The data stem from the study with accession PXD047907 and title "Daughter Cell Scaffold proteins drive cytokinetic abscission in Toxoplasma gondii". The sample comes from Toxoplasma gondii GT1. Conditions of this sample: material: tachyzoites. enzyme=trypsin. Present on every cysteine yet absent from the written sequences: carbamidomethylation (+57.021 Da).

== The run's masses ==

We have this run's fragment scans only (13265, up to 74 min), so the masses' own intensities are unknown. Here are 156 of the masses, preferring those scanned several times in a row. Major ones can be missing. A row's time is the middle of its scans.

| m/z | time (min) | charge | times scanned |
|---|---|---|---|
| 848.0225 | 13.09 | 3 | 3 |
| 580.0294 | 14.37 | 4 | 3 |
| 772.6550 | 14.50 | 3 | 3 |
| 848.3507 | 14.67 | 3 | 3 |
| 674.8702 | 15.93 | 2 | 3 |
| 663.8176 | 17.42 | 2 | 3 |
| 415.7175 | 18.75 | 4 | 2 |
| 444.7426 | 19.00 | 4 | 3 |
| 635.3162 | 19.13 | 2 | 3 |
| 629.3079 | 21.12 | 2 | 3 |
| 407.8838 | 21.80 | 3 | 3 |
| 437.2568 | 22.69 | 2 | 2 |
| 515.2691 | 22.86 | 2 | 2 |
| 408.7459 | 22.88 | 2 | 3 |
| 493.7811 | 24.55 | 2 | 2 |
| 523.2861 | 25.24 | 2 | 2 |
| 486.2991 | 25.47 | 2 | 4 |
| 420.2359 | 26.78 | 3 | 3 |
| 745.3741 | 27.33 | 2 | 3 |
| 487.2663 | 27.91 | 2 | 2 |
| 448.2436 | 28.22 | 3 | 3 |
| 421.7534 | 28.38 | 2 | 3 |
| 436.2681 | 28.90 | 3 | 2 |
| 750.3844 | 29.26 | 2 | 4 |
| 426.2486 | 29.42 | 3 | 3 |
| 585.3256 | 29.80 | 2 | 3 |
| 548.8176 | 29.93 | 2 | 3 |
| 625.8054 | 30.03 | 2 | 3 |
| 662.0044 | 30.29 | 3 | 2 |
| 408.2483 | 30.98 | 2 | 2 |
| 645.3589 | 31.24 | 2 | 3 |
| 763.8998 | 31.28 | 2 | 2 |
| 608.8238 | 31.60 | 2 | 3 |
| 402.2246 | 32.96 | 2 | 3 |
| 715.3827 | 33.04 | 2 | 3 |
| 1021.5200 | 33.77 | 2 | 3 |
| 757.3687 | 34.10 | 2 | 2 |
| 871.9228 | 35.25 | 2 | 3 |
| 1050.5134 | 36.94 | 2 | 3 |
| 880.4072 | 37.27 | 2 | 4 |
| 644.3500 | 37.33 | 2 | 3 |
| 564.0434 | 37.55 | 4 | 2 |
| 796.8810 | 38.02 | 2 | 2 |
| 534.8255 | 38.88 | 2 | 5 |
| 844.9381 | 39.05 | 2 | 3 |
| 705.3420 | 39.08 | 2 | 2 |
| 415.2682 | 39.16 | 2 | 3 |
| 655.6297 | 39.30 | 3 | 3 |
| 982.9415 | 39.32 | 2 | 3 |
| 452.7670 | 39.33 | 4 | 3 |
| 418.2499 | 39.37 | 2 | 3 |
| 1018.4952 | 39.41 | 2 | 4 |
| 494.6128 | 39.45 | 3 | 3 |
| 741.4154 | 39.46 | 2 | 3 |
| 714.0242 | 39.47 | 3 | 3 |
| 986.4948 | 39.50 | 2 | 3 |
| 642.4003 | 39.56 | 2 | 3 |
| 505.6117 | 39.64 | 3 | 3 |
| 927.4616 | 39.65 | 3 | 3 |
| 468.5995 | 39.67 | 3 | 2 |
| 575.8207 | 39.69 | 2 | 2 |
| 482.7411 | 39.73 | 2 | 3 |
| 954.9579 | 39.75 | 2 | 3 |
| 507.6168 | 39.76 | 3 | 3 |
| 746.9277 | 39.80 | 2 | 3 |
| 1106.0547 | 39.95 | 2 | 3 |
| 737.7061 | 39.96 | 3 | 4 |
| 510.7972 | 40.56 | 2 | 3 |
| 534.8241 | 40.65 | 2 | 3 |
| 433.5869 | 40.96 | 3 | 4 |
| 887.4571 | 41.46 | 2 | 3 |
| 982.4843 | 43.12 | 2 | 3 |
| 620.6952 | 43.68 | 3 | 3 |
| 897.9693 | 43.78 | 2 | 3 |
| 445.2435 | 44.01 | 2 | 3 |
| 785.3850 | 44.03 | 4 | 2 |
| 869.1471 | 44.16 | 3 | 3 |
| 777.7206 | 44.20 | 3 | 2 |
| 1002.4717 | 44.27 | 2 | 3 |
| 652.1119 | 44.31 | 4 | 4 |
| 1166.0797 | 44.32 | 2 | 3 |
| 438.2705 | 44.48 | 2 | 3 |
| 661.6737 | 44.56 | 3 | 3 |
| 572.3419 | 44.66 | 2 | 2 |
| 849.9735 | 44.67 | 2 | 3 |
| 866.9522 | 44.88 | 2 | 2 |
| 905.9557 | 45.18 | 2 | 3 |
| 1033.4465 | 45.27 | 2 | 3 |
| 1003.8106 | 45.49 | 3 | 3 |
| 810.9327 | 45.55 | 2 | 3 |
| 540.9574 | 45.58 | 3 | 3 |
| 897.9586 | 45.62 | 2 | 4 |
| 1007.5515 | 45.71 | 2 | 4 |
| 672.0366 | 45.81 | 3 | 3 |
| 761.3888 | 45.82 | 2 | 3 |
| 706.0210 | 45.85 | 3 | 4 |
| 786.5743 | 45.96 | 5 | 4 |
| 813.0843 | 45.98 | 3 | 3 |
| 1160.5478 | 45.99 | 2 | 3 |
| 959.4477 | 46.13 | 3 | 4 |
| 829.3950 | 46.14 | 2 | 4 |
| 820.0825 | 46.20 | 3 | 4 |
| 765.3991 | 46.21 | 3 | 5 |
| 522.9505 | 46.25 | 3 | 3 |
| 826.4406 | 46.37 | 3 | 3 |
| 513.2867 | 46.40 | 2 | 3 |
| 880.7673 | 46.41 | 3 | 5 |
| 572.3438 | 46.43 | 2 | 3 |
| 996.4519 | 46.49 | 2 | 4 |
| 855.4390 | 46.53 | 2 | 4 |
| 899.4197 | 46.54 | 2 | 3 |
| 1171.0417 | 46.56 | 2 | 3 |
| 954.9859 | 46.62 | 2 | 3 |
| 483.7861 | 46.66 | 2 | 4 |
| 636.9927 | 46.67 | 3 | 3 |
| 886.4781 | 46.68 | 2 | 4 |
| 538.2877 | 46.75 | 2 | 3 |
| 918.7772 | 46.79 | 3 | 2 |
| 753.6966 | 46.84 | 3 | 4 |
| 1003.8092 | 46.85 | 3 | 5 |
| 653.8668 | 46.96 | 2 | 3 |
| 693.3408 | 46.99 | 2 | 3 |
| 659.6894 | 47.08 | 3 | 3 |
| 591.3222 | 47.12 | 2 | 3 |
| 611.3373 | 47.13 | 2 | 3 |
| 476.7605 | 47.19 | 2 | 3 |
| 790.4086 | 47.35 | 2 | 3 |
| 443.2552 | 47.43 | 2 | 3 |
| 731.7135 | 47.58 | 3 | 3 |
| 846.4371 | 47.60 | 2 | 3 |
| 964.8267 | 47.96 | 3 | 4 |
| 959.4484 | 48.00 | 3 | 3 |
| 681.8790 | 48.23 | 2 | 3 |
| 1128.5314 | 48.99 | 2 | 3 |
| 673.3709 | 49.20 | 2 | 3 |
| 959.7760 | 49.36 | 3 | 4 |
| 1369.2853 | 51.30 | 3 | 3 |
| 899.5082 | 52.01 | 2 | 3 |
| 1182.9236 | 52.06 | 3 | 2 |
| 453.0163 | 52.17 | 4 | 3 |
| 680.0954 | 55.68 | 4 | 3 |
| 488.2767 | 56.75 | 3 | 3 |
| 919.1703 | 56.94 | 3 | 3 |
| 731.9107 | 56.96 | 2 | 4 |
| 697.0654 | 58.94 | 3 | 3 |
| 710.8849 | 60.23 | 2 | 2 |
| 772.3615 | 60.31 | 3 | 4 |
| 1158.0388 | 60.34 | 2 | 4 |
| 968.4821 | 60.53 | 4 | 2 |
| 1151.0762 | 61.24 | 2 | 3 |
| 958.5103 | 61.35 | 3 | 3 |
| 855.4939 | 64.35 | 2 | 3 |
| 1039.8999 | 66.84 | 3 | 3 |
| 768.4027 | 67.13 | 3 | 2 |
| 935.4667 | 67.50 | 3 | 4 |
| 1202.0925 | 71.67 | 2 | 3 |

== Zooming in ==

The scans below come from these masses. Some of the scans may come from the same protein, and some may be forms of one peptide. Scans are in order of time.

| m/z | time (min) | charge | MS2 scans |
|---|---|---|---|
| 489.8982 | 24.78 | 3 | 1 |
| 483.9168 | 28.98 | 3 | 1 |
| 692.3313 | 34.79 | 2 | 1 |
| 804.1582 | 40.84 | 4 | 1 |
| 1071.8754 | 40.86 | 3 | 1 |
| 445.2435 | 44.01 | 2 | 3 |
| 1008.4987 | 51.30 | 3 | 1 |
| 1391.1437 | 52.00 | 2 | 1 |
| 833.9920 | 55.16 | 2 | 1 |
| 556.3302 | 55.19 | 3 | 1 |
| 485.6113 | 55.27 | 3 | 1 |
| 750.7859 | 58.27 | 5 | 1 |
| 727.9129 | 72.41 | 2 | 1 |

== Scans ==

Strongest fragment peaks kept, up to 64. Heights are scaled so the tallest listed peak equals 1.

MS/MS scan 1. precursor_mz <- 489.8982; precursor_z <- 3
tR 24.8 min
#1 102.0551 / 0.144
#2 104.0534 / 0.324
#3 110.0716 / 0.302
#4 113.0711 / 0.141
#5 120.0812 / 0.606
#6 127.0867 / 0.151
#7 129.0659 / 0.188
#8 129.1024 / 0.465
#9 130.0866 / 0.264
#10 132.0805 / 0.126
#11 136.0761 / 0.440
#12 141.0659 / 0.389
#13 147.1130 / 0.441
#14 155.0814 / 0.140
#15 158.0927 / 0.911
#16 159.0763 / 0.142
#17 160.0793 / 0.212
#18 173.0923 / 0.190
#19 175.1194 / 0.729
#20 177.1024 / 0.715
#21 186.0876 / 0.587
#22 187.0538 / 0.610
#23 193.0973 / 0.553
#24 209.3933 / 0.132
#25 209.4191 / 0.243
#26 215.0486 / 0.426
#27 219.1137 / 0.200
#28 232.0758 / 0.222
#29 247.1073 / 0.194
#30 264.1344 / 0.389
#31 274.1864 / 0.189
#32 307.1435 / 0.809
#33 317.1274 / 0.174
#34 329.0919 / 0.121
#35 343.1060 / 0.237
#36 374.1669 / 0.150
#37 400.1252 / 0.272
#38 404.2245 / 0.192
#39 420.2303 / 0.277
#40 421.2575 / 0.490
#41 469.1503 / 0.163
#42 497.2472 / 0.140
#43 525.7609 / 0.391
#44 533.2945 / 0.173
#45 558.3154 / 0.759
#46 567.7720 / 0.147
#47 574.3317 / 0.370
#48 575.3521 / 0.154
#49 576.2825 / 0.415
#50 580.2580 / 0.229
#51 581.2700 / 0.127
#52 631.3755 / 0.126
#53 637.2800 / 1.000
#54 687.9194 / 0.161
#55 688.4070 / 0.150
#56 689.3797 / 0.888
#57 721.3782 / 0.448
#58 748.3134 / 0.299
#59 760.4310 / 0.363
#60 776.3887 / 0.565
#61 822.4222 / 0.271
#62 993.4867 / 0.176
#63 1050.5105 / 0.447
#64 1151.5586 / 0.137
Fragment matches: a2+ (158.09), y4+ (558.32), y1+ (175.12), imm F (120.08), b2+ (186.09), y3+ (421.26), y5+ (721.38), y9+ (1050.51), imm Y (136.08), y10++ (576.28), y9++ (525.76), imm M (104.05), imm H (110.07), y6+ (822.42), y3-NH3+ (404.22), y2+ (274.19), y8+ (993.49), b3+ (317.13), y10-NH3++ (567.77), y8++ (497.25), y10+ (1151.56)
Leading candidate: NAMTGGNTYHFVR
Posterior probability: 0.99
Other contenders: none

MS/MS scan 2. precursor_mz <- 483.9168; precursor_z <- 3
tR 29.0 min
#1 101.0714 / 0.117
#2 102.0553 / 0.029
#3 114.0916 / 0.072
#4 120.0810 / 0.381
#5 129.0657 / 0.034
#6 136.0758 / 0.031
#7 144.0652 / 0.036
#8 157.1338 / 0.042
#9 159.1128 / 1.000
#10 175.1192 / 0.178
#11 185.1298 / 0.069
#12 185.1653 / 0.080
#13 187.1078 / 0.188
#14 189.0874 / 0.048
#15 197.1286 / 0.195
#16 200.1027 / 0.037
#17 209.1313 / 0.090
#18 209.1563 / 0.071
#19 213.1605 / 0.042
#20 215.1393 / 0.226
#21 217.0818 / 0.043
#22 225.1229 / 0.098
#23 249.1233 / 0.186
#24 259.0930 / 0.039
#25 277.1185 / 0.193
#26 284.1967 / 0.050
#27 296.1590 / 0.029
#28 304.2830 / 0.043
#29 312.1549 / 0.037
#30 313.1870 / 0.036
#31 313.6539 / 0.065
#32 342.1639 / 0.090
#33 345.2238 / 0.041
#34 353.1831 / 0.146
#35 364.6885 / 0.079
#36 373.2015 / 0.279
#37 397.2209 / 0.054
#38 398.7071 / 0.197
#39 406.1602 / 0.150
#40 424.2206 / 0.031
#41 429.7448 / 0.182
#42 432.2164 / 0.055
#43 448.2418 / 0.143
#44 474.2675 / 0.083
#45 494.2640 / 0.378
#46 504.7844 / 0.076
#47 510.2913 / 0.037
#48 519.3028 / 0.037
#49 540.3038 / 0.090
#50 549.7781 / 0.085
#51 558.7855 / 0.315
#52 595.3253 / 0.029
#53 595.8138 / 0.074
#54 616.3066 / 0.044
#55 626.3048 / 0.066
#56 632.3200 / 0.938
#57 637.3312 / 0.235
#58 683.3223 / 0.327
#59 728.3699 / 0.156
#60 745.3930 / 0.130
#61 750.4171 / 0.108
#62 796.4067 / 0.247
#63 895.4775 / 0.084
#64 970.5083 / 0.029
Fragment matches: a2+ (159.11), y10++ (632.32), imm F (120.08), y8++ (494.26), y9++ (558.79), y6++ (373.20), FE internal (277.12), b2+ (187.11), FE-CO internal (249.12), y7++ (429.74), y1+ (175.12), y6-NH3+ (728.37), FEE internal (406.16), y6+ (745.39), y9-H2O++ (549.78), y6-NH3++ (364.69), ST internal (189.09), ES internal (217.08), EE internal (259.09), y4+ (519.30), imm E (102.06)
Leading candidate: SVFEELPESTRR
Posterior probability: 0.99
Other contenders: none

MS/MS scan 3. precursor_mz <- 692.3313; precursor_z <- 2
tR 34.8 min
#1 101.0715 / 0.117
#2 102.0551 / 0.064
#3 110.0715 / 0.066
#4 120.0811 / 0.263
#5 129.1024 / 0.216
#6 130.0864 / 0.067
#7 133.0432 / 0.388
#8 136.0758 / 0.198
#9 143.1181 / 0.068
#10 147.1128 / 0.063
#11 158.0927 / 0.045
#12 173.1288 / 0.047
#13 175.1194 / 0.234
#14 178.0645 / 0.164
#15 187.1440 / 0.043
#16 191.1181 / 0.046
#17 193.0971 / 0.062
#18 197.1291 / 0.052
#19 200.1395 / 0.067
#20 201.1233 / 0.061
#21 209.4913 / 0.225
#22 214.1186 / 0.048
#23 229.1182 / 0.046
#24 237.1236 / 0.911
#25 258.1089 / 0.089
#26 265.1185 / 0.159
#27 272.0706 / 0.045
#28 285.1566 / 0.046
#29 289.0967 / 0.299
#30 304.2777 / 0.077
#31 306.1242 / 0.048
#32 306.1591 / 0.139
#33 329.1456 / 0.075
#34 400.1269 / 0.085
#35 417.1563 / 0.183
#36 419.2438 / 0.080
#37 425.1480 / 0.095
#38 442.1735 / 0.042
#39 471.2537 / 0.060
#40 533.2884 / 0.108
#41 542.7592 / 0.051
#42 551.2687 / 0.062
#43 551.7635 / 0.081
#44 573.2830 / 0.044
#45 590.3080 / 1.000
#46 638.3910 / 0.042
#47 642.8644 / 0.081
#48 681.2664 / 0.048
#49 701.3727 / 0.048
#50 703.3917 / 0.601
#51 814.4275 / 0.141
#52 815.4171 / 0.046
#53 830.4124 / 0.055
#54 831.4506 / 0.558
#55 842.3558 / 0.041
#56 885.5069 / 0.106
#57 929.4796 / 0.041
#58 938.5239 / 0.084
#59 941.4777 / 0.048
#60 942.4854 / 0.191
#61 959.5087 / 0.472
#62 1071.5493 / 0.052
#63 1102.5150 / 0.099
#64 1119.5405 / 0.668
Fragment matches: y5+ (590.31), a2+ (237.12), y9+ (1119.54), y6+ (703.39), y7+ (831.45), y8+ (959.51), imm C(cam) (133.04), CQ internal (289.10), y1+ (175.12), imm Y (136.08), y8-NH3+ (942.49), CQQ internal (417.16), b2+ (265.12), y7-NH3+ (814.43), y2+ (306.16), imm Q (101.07), y4+ (533.29), y9-NH3+ (1102.52), b3+ (425.15), y9-NH3++ (551.76), y3+ (419.24), b5+ (681.27), IGN internal (285.16), y1-NH3+ (158.09), y5-NH3+ (573.28)
Leading candidate: TYCQQIGNLMR
Posterior probability: 0.99
Other contenders: none

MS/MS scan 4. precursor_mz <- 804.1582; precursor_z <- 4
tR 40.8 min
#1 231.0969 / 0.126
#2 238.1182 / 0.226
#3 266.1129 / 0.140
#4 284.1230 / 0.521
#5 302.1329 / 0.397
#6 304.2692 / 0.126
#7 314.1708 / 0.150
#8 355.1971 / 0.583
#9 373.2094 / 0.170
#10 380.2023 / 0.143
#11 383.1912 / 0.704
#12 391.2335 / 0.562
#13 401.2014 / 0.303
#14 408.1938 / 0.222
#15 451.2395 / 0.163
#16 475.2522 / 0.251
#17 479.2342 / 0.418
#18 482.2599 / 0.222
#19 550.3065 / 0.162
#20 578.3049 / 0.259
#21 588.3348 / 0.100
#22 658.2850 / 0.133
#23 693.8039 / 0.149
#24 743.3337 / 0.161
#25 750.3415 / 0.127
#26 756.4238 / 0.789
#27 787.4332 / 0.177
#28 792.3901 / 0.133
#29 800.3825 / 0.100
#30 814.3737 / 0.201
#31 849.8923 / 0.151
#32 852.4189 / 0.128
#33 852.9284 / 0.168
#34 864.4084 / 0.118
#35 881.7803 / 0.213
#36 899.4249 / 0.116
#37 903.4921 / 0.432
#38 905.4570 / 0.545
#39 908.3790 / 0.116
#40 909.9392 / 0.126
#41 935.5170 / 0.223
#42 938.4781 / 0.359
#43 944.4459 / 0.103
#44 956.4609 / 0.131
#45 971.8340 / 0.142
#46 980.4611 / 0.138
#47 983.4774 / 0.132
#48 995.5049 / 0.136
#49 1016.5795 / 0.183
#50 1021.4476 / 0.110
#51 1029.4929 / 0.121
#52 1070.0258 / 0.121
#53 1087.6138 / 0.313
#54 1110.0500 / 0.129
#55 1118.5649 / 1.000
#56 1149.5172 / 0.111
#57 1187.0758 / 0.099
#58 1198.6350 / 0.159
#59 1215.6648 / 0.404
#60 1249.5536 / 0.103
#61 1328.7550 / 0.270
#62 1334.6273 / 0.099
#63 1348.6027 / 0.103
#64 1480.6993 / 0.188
Fragment matches: y22++ (1118.56), y8+ (756.42), b4-H2O+ (383.19), y28+++ (905.46), b3-H2O+ (284.12), y9+ (903.49), y12+ (1215.66), b3+ (302.13), y29+++ (938.48), y11+ (1087.61), b4+ (401.20), y13+ (1328.76), y5+ (475.25), b5-H2O+ (482.26), y27+++ (881.78), y10+ (1016.58), a4+ (373.21), y12-NH3+ (1198.64), y22-NH3++ (1110.05), b26+++ (852.42), b2+ (231.10), y21++ (1070.03), y6+ (588.33), y23++ (1187.08)
Leading candidate: ETAVVAGAAAHPGAEACNAHIQALFPALGAEAK
Posterior probability: 0.99
Other contenders: none

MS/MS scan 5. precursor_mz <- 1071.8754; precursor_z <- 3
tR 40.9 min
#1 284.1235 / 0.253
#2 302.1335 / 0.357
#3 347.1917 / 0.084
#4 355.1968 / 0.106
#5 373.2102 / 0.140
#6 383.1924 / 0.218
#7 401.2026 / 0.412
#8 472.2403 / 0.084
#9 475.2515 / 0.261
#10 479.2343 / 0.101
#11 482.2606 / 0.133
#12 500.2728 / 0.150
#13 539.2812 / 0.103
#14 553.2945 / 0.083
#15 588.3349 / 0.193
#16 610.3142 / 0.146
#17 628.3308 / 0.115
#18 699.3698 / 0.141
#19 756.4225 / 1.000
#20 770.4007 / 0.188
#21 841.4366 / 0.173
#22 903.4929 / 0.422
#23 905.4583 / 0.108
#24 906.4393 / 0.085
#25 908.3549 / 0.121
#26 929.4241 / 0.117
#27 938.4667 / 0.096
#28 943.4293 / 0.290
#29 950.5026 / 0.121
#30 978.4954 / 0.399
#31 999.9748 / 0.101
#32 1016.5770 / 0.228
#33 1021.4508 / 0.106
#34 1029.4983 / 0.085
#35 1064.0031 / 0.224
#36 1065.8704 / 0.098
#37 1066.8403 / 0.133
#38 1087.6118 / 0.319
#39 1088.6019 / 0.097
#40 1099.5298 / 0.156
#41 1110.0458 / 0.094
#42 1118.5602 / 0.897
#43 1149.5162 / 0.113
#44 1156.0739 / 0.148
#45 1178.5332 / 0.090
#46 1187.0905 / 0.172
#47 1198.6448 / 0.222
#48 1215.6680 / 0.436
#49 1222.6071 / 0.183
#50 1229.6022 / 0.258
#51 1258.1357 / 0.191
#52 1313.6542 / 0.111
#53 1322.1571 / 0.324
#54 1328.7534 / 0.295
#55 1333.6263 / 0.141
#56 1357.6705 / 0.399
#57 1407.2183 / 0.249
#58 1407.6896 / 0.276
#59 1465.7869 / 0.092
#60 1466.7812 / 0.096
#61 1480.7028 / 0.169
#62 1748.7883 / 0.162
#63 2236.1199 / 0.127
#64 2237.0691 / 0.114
The same neutral mass as scan 4, in a different charge state and at about the same time. Recurring here: that scan's y8+, y9+, y10+, y11+, y12+, y13+, y22++ and y23++.
Fragment matches: y8+ (756.42), y22++ (1118.56), y12+ (1215.67), y9+ (903.49), b4+ (401.20), b11+ (978.50), y28++ (1357.67), b3+ (302.13), y27++ (1322.16), y11+ (1087.61), y13+ (1328.75), b20++ (943.43), y5+ (475.25), b25++ (1229.60), b3-H2O+ (284.12), y29++ (1407.22), y10+ (1016.58), b22++ (1064.00), y12-NH3+ (1198.64), b4-H2O+ (383.19), y6+ (588.33), y25++ (1258.14), b9+ (770.40), y24++ (1222.61), b10+ (841.44), y23++ (1187.09), b19+ (1748.79), b23++ (1099.53), b5+ (500.27), b24++ (1156.07), b7-H2O+ (610.31), b8+ (699.37), a4+ (373.21), b5-H2O+ (482.26), y22+ (2236.12), a11+ (950.50), b7+ (628.33), b27++ (1313.65), PALGAE internal (539.28), b21++ (999.97), precursor-H2O+++ (1065.87), y22-NH3++ (1110.05), y3+ (347.19), b6-H2O+ (553.29)
Leading candidate: ETAVVAGAAAHPGAEACNAHIQALFPALGAEAK
Posterior probability: 0.99
Other contenders: none

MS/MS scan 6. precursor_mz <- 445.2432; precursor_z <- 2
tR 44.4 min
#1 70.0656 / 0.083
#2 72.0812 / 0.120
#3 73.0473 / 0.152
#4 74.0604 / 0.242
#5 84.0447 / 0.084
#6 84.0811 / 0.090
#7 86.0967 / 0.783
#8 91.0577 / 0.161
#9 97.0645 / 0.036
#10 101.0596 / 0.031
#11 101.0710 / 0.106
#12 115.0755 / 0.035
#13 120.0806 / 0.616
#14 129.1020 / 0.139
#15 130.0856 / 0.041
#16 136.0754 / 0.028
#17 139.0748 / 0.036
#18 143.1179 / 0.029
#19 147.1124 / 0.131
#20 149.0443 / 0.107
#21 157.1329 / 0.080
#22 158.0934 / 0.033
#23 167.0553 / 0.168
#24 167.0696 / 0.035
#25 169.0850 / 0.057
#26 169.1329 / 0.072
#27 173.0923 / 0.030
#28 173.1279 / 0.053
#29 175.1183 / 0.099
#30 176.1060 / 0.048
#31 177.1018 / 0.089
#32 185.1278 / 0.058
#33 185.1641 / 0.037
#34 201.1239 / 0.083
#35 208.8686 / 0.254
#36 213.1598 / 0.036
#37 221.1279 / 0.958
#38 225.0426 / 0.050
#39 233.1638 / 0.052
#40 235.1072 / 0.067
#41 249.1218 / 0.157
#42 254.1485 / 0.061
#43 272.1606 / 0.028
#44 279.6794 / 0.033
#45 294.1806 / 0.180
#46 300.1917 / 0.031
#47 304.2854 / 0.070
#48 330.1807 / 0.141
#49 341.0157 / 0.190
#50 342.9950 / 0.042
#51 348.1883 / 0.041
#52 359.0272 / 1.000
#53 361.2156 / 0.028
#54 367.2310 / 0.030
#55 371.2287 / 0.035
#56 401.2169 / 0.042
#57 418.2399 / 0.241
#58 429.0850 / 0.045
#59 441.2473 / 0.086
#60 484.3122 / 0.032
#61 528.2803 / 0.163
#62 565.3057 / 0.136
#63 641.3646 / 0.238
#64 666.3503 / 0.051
Fragment matches: a2+ (221.13), imm L/I (86.10), imm F (120.08), a1+ (74.06), y5+ (641.36), y2+ (294.18), y4+ (528.28), b2+ (249.12), FLS-H2O internal (330.18), y1-H2O+ (129.10), y1+ (147.11), imm K-NH3 (84.08), y3+ (441.25), LS internal (201.12), SF internal (235.11), LS-CO internal (173.13), FLS internal (348.19), y1-NH3+ (130.09)
Leading candidate: TFLSFFK
Posterior probability: 0.99
Other contenders: none

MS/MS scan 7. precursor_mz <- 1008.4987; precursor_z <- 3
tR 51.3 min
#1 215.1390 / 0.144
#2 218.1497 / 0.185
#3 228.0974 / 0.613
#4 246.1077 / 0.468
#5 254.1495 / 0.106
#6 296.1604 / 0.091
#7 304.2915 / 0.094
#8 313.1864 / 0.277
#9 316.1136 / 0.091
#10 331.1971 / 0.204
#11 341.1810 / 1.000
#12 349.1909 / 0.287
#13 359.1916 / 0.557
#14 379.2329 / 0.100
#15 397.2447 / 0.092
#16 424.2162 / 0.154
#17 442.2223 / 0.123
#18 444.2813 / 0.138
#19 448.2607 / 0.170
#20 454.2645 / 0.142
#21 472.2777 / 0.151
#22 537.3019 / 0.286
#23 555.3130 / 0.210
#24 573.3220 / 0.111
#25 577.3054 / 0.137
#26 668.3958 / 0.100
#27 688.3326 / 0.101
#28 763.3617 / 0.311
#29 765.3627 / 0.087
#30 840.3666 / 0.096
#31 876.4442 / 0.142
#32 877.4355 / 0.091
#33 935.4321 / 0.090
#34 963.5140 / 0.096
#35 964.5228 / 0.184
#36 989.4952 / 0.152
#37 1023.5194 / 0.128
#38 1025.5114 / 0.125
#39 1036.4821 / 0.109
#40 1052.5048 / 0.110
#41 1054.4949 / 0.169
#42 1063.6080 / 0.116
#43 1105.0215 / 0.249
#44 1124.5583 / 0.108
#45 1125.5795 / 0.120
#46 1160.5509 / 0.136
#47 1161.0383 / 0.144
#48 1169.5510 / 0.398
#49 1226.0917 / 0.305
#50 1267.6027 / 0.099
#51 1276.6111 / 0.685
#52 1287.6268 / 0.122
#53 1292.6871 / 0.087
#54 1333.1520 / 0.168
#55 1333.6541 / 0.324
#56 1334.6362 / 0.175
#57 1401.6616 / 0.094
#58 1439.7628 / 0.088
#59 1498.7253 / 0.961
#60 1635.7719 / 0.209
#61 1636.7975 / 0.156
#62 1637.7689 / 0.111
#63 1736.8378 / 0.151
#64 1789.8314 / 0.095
Fragment matches: b4-H2O+ (341.18), y13+ (1498.73), y22++ (1276.61), b3-H2O+ (228.10), b4+ (359.19), b3+ (246.11), y20++ (1169.55), y23++ M+1 (1333.65), y7+ (763.36), y21++ (1226.09), y3+ (349.19), ALQ internal (313.19), y19++ (1105.02), b6-H2O+ (555.31), y14+ (1635.77), a4+ (331.20), y2+ (218.15), y4+ (448.26), y23++ (1333.15), y17++ (989.50), b5+ (472.28), b16+ (1736.84), y20-NH3++ (1161.04), IT internal (215.14), b5-H2O+ (454.26), y8+ (876.44), a5+ (444.28), y5+ (577.31), y20-H2O++ (1160.55), y9+ (1023.52), y11+ (1287.63), b6+ (573.32), y10+ (1124.56), y6-H2O+ (688.33), b7-H2O+ (668.40), y22-H2O++ (1267.60), y12+ (1401.66), GEE internal (316.11)
Leading candidate: SASLITLECALQTHPNYTFIGEEVMAK
Posterior probability: 0.99
Other contenders: none

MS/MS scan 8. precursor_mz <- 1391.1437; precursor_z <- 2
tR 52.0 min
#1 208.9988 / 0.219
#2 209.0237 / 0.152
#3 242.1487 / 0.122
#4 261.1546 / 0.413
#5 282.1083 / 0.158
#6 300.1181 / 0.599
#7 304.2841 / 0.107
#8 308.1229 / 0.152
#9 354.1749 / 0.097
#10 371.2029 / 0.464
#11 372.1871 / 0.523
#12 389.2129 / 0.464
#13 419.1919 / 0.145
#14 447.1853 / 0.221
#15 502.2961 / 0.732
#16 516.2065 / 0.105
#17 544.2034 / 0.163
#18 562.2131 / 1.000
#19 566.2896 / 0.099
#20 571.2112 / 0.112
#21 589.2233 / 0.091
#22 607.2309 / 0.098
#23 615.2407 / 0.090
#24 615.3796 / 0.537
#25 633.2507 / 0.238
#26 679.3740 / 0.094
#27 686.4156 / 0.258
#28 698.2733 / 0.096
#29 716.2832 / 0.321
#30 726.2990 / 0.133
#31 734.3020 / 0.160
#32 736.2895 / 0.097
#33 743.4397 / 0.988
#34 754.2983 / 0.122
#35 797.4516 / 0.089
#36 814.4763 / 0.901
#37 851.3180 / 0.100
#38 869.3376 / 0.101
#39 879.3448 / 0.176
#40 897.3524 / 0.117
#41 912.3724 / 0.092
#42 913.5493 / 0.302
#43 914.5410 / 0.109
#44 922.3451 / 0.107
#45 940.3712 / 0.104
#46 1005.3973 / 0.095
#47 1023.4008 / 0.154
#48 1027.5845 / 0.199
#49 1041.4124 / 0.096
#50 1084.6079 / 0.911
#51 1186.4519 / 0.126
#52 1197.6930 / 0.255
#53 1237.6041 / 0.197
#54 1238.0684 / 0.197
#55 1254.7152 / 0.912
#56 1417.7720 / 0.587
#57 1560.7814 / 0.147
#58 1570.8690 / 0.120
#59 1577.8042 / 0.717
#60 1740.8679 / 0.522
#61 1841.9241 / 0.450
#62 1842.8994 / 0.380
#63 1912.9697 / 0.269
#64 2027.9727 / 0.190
Fragment matches: PSDFD internal (562.21), y7+ (743.44), y13+ (1254.72), y11+ (1084.61), y8+ (814.48), y4+ (502.30), y15+ (1577.80), PSD internal (300.12), y14+ (1417.77), y5+ (615.38), y3-NH3+ (372.19), y16+ (1740.87), y3+ (389.21), y3-H2O+ (371.20), y17+ (1841.92), y2+ (261.15), y9+ (913.55), y18+ (1912.97), y6+ (686.42), y12+ (1197.69), PSDFDA internal (633.25), PSDF internal (447.19), y10+ (1027.58), y19+ (2027.97), PSD-H2O internal (282.11), b10-H2O+ (1023.40), b3+ (308.12), y15-NH3+ (1560.78), b11-H2O+ (1186.45), IQ internal (242.15), b7+ (754.30), b9-H2O+ (922.35), b9+ (940.37), b8+ (869.34), b8-H2O+ (851.32), b6+ (607.23), b7-H2O+ (736.29), b10+ (1041.41), a9+ (912.37), b6-H2O+ (589.22), y8-NH3+ (797.45)
Leading candidate: SGYPSDFDATYCYGLGNVAGALIQNK
Posterior probability: 0.99
Other contenders: none

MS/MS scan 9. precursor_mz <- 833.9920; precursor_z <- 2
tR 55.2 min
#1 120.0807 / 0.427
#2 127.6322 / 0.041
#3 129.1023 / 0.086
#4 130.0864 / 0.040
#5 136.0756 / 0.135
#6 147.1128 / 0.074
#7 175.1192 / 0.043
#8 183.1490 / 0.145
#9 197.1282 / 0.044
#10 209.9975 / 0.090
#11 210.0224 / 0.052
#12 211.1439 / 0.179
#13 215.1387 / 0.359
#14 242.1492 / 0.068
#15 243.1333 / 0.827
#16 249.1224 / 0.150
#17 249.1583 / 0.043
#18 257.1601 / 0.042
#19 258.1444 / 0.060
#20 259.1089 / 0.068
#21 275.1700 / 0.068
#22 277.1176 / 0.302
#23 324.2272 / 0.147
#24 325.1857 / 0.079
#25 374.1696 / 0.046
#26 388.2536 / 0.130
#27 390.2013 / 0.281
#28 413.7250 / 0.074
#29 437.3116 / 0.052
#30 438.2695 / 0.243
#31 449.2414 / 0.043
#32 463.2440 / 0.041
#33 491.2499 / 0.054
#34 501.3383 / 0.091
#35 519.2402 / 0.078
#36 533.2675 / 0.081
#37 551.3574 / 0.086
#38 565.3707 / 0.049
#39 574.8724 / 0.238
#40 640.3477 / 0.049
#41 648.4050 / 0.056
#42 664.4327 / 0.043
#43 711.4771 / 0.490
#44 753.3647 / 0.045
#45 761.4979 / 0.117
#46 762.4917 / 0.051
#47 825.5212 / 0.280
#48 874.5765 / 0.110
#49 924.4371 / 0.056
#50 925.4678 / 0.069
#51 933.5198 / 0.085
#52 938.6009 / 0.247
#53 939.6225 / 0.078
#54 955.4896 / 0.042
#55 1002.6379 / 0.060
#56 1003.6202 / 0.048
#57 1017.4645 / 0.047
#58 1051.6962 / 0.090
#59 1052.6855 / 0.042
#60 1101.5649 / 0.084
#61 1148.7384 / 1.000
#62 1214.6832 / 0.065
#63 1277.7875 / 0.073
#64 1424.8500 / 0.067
Fragment matches: y10+ (1148.74), b2+ (243.13), y6+ (711.48), imm F (120.08), a2+ (215.14), EF internal (277.12), b3+ (390.20), y7+ (825.52), y8+ (938.60), PLLN internal (438.27), y10++ (574.87), PL internal (211.14), EF-CO internal (249.12), PLL internal (324.23), PL-CO internal (183.15), y3+ (388.25), y4+ (501.34), y9+ (1051.70), y1-H2O+ (129.10), LNP internal (325.19), b4+ (519.24), y1+ (147.11), y11+ (1277.79), y2+ (275.17), LQ internal (242.15), EF-H2O internal (259.11), y12+ (1424.85), y2-NH3+ (258.14), PLLNPL internal (648.41), a4+ (491.25), PLLL internal (437.31), PLLLQ internal (565.37), FEP internal (374.17), y2-H2O+ (257.16), y1-NH3+ (130.09)
Leading candidate: LEFEPLLNPLLLQK
Posterior probability: 0.99
Other contenders: none

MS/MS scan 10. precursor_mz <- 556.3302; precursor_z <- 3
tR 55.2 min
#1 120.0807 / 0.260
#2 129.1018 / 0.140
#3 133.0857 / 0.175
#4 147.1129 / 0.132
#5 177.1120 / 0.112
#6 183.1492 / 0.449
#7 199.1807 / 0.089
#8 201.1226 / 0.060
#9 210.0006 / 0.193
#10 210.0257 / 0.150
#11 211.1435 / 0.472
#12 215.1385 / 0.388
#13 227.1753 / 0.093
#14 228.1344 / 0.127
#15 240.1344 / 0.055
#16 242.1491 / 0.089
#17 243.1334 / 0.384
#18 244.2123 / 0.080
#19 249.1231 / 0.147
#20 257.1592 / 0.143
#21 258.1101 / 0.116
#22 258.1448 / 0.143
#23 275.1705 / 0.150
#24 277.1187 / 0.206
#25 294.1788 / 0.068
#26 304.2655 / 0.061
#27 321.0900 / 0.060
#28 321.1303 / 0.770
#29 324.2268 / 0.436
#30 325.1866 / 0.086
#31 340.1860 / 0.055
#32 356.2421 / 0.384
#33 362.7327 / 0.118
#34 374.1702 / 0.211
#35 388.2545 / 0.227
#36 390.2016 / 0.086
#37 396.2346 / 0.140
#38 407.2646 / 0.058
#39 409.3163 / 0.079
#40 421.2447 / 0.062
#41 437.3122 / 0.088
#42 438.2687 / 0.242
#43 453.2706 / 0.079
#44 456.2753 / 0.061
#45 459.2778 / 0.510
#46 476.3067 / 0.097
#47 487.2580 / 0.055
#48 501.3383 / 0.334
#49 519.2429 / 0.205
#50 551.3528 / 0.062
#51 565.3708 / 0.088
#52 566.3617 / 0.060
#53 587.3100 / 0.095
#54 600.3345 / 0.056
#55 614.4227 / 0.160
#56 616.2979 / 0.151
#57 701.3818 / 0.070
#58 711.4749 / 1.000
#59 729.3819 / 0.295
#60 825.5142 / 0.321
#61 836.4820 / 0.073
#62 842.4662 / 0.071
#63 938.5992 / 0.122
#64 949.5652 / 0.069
The same neutral mass as scan 9, at another charge and at about the same time. Shared peaks include scan 9's b4+, y1+, y2+, y3+, y4+, y6+, y7+ and y8+.
Fragment matches: y6+ (711.47), PL internal (211.14), PL-CO internal (183.15), PLL internal (324.23), a2+ (215.14), b2+ (243.13), y6++ (356.24), y4+ (501.34), y7+ (825.51), b6+ (729.38), imm F (120.08), PLLN internal (438.27), y3+ (388.25), FEP internal (374.17), EF internal (277.12), b4+ (519.24), y5+ (614.42), b5+ (616.30), y2+ (275.17), EF-CO internal (249.12), y2-H2O+ (257.16), y2-NH3+ (258.14), y1-H2O+ (129.10), y1+ (147.11), LN internal (228.13), y8+ (938.60), LL internal (227.18), LL-CO internal (199.18), LQ internal (242.15), PLLLQ internal (565.37), PLLL internal (437.31), b3+ (390.20), LNP internal (325.19), EPLL internal (453.27), b7+ (842.47), a6+ (701.38), y10-NH3++ (566.36), EPL internal (340.19), FEPL internal (487.26)
Leading candidate: LEFEPLLNPLLLQK
Posterior probability: 0.99
Other contenders: none

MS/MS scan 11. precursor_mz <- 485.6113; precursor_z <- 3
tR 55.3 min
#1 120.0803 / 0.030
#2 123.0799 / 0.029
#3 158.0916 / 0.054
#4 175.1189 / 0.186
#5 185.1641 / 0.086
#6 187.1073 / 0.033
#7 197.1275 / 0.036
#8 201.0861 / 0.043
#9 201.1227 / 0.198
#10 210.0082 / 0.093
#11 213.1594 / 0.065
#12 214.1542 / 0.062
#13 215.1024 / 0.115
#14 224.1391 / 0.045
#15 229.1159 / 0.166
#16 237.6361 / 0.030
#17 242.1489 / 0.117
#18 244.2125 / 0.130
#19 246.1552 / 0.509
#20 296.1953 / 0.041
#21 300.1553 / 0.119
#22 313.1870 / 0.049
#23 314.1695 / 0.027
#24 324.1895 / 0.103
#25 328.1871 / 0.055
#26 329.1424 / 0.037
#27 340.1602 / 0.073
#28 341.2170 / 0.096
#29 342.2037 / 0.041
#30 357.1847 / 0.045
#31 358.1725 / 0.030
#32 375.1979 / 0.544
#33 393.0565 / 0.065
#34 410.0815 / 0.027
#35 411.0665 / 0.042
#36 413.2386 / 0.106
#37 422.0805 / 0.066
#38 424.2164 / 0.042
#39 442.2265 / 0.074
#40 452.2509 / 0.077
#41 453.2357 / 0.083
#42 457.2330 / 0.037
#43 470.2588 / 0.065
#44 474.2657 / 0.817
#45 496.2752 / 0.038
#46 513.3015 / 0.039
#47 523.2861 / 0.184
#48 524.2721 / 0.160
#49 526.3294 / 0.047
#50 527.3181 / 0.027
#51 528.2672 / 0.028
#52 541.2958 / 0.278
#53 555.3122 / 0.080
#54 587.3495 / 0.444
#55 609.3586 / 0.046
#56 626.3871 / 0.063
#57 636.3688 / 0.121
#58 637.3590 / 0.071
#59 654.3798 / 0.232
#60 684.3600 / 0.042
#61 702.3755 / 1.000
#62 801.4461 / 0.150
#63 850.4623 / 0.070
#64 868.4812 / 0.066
Fragment matches: y6+ (702.38), y4+ (474.27), y3+ (375.20), y2+ (246.16), y5+ (587.35), b5+ (541.30), b6+ (654.38), VE-CO internal (201.12), y1+ (175.12), b5-H2O+ (523.29), VE internal (229.12), b5-NH3+ (524.27), y7+ (801.45), b6-H2O+ (636.37), VEA internal (300.16), b2+ (242.15), VD internal (215.10), LVEA internal (413.24), b3-NH3+ (324.19), b3+ (341.22), LV-CO internal (185.16), b4-NH3+ (453.24), b4-H2O+ (452.25), b6-NH3+ (637.36), b8-H2O+ (850.46), b8+ (868.48), LV internal (213.16), b4+ (470.26), a6+ (626.39), a2+ (214.15), LVD internal (328.19), y1-NH3+ (158.09), y3-H2O+ (357.18), b2-H2O+ (224.14), EA internal (201.09), y6-H2O+ (684.36), LVE internal (342.20), a5+ (513.30), VD-CO internal (187.11), y3-NH3+ (358.17), y4++ (237.64), EAL internal (314.17)
Leading candidate: QLVEALVDLVEAR
Posterior probability: 0.99
Other contenders: none

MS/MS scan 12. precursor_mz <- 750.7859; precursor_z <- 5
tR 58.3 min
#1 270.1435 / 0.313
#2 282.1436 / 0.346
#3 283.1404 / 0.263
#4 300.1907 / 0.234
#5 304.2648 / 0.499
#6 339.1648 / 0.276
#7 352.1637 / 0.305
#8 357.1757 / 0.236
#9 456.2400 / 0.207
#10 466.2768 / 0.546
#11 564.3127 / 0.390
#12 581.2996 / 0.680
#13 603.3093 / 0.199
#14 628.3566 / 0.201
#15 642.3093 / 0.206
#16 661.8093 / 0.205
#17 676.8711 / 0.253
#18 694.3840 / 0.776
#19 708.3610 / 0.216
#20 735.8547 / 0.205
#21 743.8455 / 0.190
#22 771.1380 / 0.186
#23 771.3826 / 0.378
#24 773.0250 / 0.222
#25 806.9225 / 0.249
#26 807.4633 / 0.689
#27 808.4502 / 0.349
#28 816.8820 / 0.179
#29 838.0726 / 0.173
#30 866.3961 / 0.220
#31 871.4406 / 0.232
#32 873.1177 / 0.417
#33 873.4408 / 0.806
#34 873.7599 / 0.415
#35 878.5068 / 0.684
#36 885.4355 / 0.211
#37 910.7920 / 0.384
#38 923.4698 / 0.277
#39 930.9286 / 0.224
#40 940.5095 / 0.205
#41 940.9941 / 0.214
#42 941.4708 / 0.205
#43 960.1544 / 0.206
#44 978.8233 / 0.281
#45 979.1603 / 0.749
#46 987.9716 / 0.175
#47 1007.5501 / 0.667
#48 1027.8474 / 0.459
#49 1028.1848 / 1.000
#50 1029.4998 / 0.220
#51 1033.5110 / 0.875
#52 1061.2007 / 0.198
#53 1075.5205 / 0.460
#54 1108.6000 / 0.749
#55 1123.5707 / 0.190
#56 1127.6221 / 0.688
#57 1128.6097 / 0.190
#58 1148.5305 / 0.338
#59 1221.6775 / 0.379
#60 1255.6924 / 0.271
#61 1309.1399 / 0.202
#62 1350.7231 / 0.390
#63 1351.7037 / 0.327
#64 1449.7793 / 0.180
Fragment matches: y27+++ M+1 (1028.18), b9+ (873.44), y5+ (694.38), y26+++ M+1 (979.16), y9+ (1108.60), y6+ (807.46), y7+ (878.51), y4+ (581.30), y8+ (1007.55), y3+ (466.28), y27+++ (1027.85), y23+++ (873.12), y11+ (1350.72), y24+++ (910.79), y10+ (1221.68), y4-H2O++ (282.14), FGF internal (352.16), y26+++ (978.82), NPA internal (283.14), y13++ (806.92), PAST internal (357.18), y14++ (871.44), PASTV internal (456.24), y23++ (1309.14), PASTVF internal (603.31), y30+++ (1123.57), y12+ (1449.78)
Leading candidate: VNPASTVFGFLGGPHGVFSHEYVELTEAIIDKYR
Posterior probability: 0.99
Other contenders: none

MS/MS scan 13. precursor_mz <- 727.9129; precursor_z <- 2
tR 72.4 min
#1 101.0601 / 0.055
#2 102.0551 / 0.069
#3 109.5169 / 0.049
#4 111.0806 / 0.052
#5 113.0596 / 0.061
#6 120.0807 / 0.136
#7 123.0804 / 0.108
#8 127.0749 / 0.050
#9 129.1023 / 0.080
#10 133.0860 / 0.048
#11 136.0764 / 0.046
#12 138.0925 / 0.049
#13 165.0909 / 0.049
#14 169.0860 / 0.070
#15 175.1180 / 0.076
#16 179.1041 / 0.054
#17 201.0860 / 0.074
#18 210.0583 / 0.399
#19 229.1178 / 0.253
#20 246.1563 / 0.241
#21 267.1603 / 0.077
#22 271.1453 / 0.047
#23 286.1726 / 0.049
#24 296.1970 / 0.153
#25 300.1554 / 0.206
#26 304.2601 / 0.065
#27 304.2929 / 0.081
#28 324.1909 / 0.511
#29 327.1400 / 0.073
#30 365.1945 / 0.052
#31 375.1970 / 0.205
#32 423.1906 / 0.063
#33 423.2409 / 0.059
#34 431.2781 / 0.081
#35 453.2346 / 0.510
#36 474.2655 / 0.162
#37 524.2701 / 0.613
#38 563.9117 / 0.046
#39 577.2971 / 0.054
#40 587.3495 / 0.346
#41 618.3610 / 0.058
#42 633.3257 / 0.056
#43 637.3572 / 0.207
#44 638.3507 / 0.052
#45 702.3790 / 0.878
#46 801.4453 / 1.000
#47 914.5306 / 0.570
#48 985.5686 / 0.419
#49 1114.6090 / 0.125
The same neutral mass as scan 11, at another charge, but 17 min later. The peaks in common include that scan's y1+, y2+, y3+, y4+, y5+, y6+ and y7+.
Fragment matches: y7+ (801.45), y6+ (702.38), b5-NH3+ (524.27), y8+ (914.53), b3-NH3+ (324.19), b4-NH3+ (453.23), y9+ (985.57), y5+ (587.35), VE internal (229.12), y2+ (246.16), b6-NH3+ (637.36), VEA internal (300.16), y3+ (375.20), y4+ (474.27), y10+ (1114.61), y1+ (175.12), EA internal (201.09), imm E (102.06)
Leading candidate: QLVEALVDLVEAR
Posterior probability: 0.99
Other contenders: none

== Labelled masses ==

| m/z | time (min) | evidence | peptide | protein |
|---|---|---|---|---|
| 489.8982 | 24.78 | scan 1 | NAMTGGNTYHFVR | Pyrophosphate--fructose 6-phosphate 1-phosphotransferase (A0A125YKV5) |
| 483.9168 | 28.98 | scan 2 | SVFEELPESTRR | Pyrophosphate--fructose 6-phosphate 1-phosphotransferase (A0A125YKV5) |
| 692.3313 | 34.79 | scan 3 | TYCQQIGNLMR | Pyrophosphate--fructose 6-phosphate 1-phosphotransferase (A0A125YKV5) |
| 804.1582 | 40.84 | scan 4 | ETAVVAGAAAHPGAEACNAHIQALFPALGAEAK | Pyrophosphate--fructose 6-phosphate 1-phosphotransferase (A0A125YKV5) |
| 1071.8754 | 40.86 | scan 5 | ETAVVAGAAAHPGAEACNAHIQALFPALGAEAK | Pyrophosphate--fructose 6-phosphate 1-phosphotransferase (A0A125YKV5) |
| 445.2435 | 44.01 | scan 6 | TFLSFFK | Pyrophosphate--fructose 6-phosphate 1-phosphotransferase (A0A125YKV5) |
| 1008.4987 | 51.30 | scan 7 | SASLITLECALQTHPNYTFIGEEVMAK | Pyrophosphate--fructose 6-phosphate 1-phosphotransferase (A0A125YKV5) |
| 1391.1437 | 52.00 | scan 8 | SGYPSDFDATYCYGLGNVAGALIQNK | Pyrophosphate--fructose 6-phosphate 1-phosphotransferase (A0A125YKV5) |
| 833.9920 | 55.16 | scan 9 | LEFEPLLNPLLLQK | Pyrophosphate--fructose 6-phosphate 1-phosphotransferase (A0A125YKV5) |
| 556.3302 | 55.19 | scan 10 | LEFEPLLNPLLLQK | Pyrophosphate--fructose 6-phosphate 1-phosphotransferase (A0A125YKV5) |
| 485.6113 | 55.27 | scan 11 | QLVEALVDLVEAR | Pyrophosphate--fructose 6-phosphate 1-phosphotransferase (A0A125YKV5) |
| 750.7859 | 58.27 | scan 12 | VNPASTVFGFLGGPHGVFSHEYVELTEAIIDKYR | Pyrophosphate--fructose 6-phosphate 1-phosphotransferase (A0A125YKV5) |
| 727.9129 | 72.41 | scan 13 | QLVEALVDLVEAR | Pyrophosphate--fructose 6-phosphate 1-phosphotransferase (A0A125YKV5) |

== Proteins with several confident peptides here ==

- Scans 1, 2, 3, 4, 5, 6, 7, 8, 9, 10, 11, 12 and 13: 10 peptides of Pyrophosphate--fructose 6-phosphate 1-phosphotransferase (TGGT1_226960, A0A125YKV5). These scans cover residues 2-8, 159-192, 284-307, 312-338, 344-356, 406-417, 470-495 and 610-656 of its 1225 residues.